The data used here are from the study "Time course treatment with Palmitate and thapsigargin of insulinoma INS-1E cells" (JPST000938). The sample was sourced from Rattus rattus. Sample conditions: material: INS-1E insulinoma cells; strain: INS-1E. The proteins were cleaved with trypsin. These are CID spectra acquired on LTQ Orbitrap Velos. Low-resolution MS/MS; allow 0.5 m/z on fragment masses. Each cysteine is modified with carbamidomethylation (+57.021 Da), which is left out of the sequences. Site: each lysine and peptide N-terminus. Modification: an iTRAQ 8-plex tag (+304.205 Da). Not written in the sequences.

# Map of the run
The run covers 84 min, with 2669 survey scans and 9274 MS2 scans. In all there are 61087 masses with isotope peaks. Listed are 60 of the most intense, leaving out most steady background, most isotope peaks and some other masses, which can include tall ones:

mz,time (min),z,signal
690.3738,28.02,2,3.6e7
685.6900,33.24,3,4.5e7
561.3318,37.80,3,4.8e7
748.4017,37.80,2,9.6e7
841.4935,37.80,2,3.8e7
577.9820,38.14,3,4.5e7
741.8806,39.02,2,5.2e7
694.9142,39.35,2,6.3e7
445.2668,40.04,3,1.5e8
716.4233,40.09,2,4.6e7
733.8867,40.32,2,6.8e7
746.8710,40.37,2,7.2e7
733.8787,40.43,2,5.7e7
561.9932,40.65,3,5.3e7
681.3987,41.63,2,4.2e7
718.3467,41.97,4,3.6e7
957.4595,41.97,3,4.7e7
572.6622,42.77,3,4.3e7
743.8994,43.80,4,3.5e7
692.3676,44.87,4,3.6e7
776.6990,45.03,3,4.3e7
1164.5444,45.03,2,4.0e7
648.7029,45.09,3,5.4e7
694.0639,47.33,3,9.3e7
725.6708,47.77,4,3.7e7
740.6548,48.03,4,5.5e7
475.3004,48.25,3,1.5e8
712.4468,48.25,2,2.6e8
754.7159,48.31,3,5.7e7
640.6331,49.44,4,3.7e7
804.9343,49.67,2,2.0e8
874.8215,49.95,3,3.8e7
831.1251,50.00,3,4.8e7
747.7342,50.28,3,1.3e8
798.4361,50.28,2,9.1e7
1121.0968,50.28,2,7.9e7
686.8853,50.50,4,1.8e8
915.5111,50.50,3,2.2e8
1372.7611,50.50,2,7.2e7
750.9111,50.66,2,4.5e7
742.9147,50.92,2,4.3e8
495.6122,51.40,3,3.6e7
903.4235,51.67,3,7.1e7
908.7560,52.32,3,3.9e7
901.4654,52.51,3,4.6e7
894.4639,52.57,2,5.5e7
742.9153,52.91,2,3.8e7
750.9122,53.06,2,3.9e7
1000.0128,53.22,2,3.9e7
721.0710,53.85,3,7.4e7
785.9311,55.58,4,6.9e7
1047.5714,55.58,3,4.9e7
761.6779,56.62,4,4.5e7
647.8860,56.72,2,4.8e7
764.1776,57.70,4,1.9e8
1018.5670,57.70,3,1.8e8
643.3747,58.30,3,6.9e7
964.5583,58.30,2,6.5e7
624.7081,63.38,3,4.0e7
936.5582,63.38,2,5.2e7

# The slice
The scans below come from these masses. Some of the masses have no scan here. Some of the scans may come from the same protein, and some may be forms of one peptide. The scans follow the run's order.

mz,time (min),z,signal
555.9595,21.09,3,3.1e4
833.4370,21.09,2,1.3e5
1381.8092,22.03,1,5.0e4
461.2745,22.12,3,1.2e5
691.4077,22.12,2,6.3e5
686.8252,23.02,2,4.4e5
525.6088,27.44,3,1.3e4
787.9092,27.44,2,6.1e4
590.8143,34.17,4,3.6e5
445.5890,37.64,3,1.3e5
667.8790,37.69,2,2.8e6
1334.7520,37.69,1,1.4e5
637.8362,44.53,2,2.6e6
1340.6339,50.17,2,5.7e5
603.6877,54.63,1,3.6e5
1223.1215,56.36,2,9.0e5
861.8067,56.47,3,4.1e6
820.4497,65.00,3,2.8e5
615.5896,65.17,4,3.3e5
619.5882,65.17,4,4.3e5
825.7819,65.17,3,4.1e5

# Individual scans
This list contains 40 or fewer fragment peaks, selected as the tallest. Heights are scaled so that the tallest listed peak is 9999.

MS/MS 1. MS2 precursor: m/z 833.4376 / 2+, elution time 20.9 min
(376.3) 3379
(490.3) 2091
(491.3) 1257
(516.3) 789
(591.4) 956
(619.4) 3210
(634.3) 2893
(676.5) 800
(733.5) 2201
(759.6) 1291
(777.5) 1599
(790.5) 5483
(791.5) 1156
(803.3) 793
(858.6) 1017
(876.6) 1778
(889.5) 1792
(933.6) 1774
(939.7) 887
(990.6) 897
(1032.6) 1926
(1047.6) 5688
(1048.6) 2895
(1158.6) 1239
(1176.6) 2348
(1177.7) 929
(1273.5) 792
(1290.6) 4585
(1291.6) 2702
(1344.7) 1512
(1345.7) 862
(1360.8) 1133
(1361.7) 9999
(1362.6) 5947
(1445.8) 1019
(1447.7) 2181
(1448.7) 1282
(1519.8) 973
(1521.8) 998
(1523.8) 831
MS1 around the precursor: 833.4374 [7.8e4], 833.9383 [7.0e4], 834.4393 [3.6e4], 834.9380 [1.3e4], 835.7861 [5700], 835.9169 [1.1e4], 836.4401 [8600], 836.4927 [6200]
Candidates:
1) ANEGTVGVSAATER (confidence 99%)
Protein: Alkaline phosphatase, tissue-nonspecific isozyme (Alpl, P08289, Rattus norvegicus)
Assignments:
mz,ion
376.3,b(1)
490.3,b(2)
591.4,a(3)
619.4,b(3)
634.3,y(6)
676.5,b(4)
733.5,y(7)
759.6,b(5)-H2O
777.5,b(5)
790.5,y(8)
791.5,y(8)+i
858.6,b(6)-H2O
876.6,b(6)
889.5,y(9)
933.6,b(7)
990.6,y(10)
1032.6,b(8)
1047.6,y(11)
1048.6,y(11)+i
1158.6,y(12)-H2O
1176.6,y(12)
1177.7,y(12)+i
1273.5,y(13)-NH3
1290.6,y(13)
1291.6,y(13)+i

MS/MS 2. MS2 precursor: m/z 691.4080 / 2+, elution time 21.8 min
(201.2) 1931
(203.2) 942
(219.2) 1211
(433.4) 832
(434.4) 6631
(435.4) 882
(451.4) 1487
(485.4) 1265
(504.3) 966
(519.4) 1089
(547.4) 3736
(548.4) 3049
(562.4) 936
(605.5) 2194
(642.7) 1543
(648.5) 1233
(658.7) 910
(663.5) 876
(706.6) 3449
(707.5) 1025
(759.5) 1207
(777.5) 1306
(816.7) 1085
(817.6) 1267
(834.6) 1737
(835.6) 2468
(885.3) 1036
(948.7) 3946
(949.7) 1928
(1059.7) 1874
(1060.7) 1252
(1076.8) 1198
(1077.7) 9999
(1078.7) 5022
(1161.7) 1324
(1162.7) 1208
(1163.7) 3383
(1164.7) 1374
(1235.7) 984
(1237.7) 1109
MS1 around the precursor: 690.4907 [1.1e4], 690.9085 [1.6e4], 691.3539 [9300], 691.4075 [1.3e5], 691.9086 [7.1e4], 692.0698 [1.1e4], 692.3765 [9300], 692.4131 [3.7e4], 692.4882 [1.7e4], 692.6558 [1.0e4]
Candidates:
1) ELETGPK (confidence 99%)
Protein: Src substrate cortactin (Cttn, Q66HL2, Rattus norvegicus)
Assignments:
mz,ion
433.4,y(1)-H2O
434.4,b(1)
435.4,b(1)+i
451.4,y(1)
519.4,a(2)
547.4,b(2)
605.5,y(3)
648.5,a(3)
706.6,y(4)
707.5,y(4)+i
759.5,b(4)-H2O
777.5,b(4)
834.6,b(5)
835.6,y(5)
948.7,y(6)
949.7,y(6)+i

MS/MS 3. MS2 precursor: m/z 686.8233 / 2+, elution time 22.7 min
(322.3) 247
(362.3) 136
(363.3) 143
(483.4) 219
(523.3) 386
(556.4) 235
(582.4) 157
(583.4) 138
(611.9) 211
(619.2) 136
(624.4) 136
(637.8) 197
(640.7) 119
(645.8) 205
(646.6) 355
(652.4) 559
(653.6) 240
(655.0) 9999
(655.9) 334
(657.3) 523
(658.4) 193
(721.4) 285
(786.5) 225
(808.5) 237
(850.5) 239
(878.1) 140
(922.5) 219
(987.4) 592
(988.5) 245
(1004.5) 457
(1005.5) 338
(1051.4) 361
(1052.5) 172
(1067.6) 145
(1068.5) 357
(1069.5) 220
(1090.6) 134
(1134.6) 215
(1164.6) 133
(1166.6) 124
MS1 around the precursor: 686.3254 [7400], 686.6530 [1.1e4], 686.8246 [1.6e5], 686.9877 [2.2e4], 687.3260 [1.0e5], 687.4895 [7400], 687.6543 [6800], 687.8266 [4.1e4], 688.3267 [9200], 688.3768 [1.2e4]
Candidates:
1) W[Dioxidation]EGVNM[Oxidation]ER (confidence 40%)
Protein: Electron transfer flavoprotein-ubiquinone oxidoreductase, mitochondrial (Etfdh, Q6UPE1, Rattus norvegicus), if the peptide is right
Assignments:
mz,ion
523.3,b(1)
624.4,a(2)
652.4,b(2)
721.4,y(6)
808.5,b(4)
850.5,y(7)
922.5,b(5)
1051.4,b(6)-H2O
1069.5,b(6)

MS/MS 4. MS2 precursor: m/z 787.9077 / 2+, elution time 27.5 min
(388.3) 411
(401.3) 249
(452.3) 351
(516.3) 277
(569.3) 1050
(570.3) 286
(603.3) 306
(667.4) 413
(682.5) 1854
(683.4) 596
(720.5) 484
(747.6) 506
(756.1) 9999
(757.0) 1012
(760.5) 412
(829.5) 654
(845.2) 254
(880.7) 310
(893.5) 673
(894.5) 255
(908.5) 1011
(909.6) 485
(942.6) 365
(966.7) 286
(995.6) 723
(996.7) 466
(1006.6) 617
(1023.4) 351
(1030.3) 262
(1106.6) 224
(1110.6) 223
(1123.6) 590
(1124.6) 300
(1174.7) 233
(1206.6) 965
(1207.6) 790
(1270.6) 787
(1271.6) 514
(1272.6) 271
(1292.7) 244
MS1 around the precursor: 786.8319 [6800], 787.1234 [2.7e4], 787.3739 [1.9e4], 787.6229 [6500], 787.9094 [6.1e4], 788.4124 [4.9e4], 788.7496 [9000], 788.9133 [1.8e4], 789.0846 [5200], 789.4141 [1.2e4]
Candidates:
1) M[Oxidation]QSPELPAPER (confidence 99%)
Protein: Scribble planar cell polarity protein (Scrib, A0ABK0LKA1, Rattus norvegicus)
Assignments:
mz,ion
401.3,y(3)
452.3,b(1)
569.3,y(5)
570.3,y(5)+i
667.4,b(3)
682.5,y(6)
683.4,y(6)+i
893.5,b(5)
894.5,b(5)+i
908.5,y(8)
909.6,y(8)+i
995.6,y(9)
996.7,y(9)+i
1006.6,b(6)
1106.6,y(10)-NH3
1123.6,y(10)
1124.6,y(10)+i
1174.7,b(8)

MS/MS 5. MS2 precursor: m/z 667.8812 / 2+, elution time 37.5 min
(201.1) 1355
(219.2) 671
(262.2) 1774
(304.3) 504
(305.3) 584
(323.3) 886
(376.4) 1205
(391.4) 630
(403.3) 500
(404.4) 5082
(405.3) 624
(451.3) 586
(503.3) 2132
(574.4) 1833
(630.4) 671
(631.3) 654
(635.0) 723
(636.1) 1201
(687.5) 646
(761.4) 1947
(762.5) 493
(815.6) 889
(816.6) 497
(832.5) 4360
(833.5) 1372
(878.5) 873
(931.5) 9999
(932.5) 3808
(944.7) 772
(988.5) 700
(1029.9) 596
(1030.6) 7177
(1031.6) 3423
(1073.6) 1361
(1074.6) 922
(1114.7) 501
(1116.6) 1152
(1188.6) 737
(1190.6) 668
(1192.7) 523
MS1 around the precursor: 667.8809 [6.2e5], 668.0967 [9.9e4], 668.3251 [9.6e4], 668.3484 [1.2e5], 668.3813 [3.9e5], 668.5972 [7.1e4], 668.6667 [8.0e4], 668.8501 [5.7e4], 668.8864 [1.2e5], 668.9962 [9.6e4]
Candidates:
1) VVALQEESR (confidence 99%)
Protein: GRIP and coiled-coil domain-containing protein 2 (Gcc2, D3ZZL9, Rattus norvegicus)
Assignments:
mz,ion
262.2,y(2)
376.4,a(1)
391.4,y(3)
404.4,b(1)
405.3,b(1)+i
503.3,b(2)
574.4,b(3)
630.4,y(5)-H2O
687.5,b(4)
761.4,y(6)
762.5,y(6)+i
815.6,b(5)
816.6,b(5)+i
832.5,y(7)
833.5,y(7)+i
931.5,y(8)
932.5,y(8)+i
944.7,b(6)
1073.6,b(7)
1074.6,b(7)+i

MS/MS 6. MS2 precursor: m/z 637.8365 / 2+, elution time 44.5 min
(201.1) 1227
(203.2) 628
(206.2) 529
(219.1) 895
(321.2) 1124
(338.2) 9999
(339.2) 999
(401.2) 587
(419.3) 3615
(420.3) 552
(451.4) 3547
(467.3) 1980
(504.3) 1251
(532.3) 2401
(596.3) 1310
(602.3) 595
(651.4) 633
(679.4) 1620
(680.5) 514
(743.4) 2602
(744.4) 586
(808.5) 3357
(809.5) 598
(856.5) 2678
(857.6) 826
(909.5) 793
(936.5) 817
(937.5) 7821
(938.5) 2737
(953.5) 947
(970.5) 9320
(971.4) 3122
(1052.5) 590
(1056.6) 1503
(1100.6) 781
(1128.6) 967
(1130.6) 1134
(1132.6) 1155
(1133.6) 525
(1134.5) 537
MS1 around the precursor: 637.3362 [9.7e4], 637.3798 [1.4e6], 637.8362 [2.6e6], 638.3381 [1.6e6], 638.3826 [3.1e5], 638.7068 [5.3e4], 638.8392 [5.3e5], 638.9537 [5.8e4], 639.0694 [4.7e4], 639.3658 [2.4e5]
Candidates:
1) NLFEEYR (confidence 99%)
Protein: CCR4-NOT transcription complex, subunit 1 (Cnot1, G3V7M0, Rattus norvegicus)
Assignments:
mz,ion
321.2,y(2)-NH3
338.2,y(2)
419.3,b(1)
420.3,b(1)+i
467.3,y(3)
504.3,a(2)
532.3,b(2)
596.3,y(4)
651.4,a(3)
679.4,b(3)
680.5,b(3)+i
743.4,y(5)
744.4,y(5)+i
808.5,b(4)
809.5,b(4)+i
856.5,y(6)
857.6,y(6)+i
909.5,a(5)
937.5,b(5)
938.5,b(5)+i
1100.6,b(6)

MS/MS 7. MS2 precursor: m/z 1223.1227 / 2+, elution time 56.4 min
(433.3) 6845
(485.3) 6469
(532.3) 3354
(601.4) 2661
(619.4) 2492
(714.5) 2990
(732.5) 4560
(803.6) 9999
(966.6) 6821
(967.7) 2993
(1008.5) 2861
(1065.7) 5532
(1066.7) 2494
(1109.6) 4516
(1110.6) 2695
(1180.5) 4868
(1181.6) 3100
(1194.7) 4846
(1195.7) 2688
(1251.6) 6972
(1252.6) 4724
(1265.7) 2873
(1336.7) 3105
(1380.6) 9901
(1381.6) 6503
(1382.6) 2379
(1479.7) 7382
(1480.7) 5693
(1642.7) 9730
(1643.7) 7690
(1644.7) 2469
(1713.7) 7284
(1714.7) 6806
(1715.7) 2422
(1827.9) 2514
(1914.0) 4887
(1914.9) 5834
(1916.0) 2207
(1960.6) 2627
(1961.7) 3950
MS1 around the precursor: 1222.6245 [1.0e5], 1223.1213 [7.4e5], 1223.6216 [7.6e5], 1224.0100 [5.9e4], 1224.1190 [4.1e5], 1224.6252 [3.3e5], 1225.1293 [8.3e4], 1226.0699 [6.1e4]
Candidates:
1) QVSLAYVEAATCFSEPVNR (confidence 99%)
Protein: Glycerol-3-phosphate dehydrogenase, mitochondrial (Gpd2, P35571, Rattus norvegicus)
Assignments:
mz,ion
433.3,b(1)
485.3,y(4)
532.3,b(2)
601.4,b(3)-H2O
619.4,b(3)
714.5,b(4)-H2O
732.5,b(4)
803.6,b(5)
966.6,b(6)
967.7,b(6)+i
1008.5,y(8)
1065.7,b(7)
1066.7,b(7)+i
1109.6,y(9)
1110.6,y(9)+i
1180.5,y(10)
1181.6,y(10)+i
1194.7,b(8)
1195.7,b(8)+i
1251.6,y(11)
1252.6,y(11)+i
1265.7,b(9)
1336.7,b(10)
1380.6,y(12)
1381.6,y(12)+i
1479.7,y(13)
1480.7,y(13)+i
1642.7,y(14)
1643.7,y(14)+i
1713.7,y(15)
1714.7,y(15)+i
1914.0,y(17)
1914.9,y(17)+i

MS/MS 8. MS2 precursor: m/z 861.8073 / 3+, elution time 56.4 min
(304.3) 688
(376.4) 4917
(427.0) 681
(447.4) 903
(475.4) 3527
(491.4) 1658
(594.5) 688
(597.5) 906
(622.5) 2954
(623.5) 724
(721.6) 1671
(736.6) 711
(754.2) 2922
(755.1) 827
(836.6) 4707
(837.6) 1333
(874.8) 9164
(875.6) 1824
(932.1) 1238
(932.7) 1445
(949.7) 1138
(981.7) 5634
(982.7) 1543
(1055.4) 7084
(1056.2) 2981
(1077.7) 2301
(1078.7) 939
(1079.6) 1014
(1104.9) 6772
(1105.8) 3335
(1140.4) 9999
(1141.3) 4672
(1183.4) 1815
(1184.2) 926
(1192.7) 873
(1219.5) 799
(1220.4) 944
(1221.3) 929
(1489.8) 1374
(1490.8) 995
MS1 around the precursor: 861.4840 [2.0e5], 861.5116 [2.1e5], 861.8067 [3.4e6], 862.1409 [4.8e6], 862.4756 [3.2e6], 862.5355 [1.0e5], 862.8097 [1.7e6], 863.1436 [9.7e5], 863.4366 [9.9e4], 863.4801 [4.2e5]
Candidates:
1) FVGLDFLPHLQTWVHNVTR (confidence 40%)
Protein: Sulfotransferase (Chst4, D3ZLS2, Rattus norvegicus), if the peptide is right
Assignments:
mz,ion
597.5,b(8)(2+)
721.6,b(4)
836.6,b(5)
837.6,b(5)+i
874.8,y(14)(2+)
932.1,y(15)(2+)
1104.9,b(16)(2+)
1140.4,y(9)
1141.3,y(9)+i

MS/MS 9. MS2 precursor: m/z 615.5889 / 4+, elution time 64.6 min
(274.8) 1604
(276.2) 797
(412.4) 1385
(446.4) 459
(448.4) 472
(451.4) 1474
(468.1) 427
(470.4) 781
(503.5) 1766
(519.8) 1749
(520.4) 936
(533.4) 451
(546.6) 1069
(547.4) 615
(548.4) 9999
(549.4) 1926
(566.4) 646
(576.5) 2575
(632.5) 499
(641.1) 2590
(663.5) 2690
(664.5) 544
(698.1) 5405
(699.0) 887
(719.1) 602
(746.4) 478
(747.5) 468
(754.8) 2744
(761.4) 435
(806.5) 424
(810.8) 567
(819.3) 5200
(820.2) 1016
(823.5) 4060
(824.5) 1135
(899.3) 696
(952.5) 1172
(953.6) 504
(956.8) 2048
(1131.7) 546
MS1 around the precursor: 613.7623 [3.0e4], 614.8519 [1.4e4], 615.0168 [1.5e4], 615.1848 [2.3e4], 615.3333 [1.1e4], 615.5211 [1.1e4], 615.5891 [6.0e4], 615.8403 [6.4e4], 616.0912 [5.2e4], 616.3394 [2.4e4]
Candidates:
1) AHLLAEVIENLECDPK (confidence 99%)
Protein: m7GpppX diphosphatase (Dcps, Q8K4F7, Rattus norvegicus)
Assignments:
mz,ion
274.8,y(2)(2+)
412.4,y(4)(2+)
451.4,y(1)
470.4,b(6)(2+)
519.8,b(7)(2+)
533.4,y(6)(2+)
548.4,y(2)
549.4,y(2)+i
576.5,b(8)(2+)
641.1,b(9)(2+)
663.5,y(3)
664.5,y(3)+i
698.1,b(10)(2+)
754.8,b(11)(2+)
806.5,y(4)-NH3
819.3,b(12)(2+)
823.5,y(4)
824.5,y(4)+i
899.3,b(13)(2+)
952.5,y(5)
953.6,y(5)+i
956.8,b(14)(2+)

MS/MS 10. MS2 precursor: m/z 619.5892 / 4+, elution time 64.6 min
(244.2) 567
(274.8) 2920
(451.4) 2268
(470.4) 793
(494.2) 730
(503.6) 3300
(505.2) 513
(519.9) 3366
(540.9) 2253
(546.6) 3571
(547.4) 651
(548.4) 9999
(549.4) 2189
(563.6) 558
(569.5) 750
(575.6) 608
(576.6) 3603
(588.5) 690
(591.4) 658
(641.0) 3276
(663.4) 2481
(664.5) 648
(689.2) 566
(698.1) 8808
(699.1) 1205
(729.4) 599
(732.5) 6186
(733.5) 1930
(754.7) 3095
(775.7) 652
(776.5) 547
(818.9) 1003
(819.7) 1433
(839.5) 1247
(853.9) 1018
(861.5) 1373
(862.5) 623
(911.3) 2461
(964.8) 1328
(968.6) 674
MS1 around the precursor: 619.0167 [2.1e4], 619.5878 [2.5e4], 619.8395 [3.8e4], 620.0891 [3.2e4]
Candidates: unidentified

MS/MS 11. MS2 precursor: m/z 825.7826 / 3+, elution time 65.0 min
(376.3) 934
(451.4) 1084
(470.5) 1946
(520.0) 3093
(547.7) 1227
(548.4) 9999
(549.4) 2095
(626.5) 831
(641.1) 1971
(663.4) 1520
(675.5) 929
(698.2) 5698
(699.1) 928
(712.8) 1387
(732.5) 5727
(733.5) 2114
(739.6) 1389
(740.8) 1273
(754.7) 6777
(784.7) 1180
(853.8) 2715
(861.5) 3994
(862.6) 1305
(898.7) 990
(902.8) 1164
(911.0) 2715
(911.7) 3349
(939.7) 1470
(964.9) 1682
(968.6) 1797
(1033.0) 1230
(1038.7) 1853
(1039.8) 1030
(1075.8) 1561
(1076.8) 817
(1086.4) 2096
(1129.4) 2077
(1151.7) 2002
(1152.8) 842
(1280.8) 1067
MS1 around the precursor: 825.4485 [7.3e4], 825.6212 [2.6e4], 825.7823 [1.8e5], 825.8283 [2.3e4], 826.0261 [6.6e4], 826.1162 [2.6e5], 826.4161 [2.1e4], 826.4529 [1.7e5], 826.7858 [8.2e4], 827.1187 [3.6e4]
Candidates: no confident match

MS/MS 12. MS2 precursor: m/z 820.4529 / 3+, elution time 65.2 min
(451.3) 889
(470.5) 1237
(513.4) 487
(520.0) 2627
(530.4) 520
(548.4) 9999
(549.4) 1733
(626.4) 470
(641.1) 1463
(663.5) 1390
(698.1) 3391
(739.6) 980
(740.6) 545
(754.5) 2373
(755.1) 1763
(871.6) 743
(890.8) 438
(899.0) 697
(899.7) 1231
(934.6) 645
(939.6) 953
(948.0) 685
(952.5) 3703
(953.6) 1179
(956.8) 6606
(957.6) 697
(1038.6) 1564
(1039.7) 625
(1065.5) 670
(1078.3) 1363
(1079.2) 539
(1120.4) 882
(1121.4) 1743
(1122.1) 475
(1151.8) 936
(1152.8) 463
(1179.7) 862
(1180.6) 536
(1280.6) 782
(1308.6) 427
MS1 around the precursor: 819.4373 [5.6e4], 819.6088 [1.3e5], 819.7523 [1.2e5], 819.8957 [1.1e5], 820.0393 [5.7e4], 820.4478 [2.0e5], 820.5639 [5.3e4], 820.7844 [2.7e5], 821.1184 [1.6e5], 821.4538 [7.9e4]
Same neutral mass as scan 9, in a different charge state. Shared peaks include that scan's b(10)(2+), b(11)(2+), b(13)(2+), b(14)(2+), y(1), y(2), y(3) and y(5).
Candidates:
1) AHLLAEVIENLECDPK (confidence 99%)
Protein: m7GpppX diphosphatase (Dcps, Q8K4F7, Rattus norvegicus)
Assignments:
mz,ion
451.3,y(1)
470.5,b(6)(2+)
513.4,b(2)
520.0,b(7)(2+)
530.4,y(2)-H2O
548.4,y(2)
549.4,y(2)+i
626.4,b(3)
641.1,b(9)(2+)
663.5,y(3)
698.1,b(10)(2+)
739.6,b(4)
740.6,b(4)+i
754.5,b(11)(2+)
899.0,b(13)(2+)
934.6,y(5)-H2O
939.6,b(6)
952.5,y(5)
953.6,y(5)+i
956.8,b(14)(2+)
1038.6,b(7)
1039.7,b(7)+i
1065.5,y(6)
1151.8,b(8)
1152.8,b(8)+i
1179.7,y(7)
1180.6,y(7)+i
1308.6,y(8)

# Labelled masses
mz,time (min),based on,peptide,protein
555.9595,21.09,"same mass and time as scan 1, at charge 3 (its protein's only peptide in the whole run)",ANEGTVGVSAATER,Alpl (rests on one peptide)
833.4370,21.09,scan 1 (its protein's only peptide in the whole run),ANEGTVGVSAATER,Alpl (rests on one peptide)
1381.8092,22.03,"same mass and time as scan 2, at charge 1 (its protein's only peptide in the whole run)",ELETGPK,Cttn (rests on one peptide)
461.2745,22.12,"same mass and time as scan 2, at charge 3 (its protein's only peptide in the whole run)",ELETGPK,Cttn (rests on one peptide)
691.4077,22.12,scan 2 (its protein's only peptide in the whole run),ELETGPK,Cttn (rests on one peptide)
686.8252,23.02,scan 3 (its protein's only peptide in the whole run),W[Dioxidation]EGVNM[Oxidation]ER (only a guess),"Etfdh, if the peptide is right (rests on one peptide)"
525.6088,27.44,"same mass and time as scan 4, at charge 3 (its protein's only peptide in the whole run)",M[Oxidation]QSPELPAPER,Scrib (rests on one peptide)
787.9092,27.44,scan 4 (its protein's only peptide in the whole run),M[Oxidation]QSPELPAPER,Scrib (rests on one peptide)
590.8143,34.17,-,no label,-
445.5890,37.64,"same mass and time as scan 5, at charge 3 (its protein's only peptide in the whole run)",VVALQEESR,Gcc2 (rests on one peptide)
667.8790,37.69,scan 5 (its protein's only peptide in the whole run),VVALQEESR,Gcc2 (rests on one peptide)
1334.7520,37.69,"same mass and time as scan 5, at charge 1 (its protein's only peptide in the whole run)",VVALQEESR,Gcc2 (rests on one peptide)
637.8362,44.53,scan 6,NLFEEYR,Cnot1
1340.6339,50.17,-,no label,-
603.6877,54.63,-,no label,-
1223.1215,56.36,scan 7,QVSLAYVEAATCFSEPVNR,Gpd2
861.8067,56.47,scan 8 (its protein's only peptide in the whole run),FVGLDFLPHLQTWVHNVTR (only a guess),"Chst4, if the peptide is right (rests on one peptide)"
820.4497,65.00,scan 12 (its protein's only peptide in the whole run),AHLLAEVIENLECDPK,Dcps (rests on one peptide)
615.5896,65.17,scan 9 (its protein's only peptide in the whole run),AHLLAEVIENLECDPK,Dcps (rests on one peptide)
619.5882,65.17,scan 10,no label,-
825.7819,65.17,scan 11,no label,-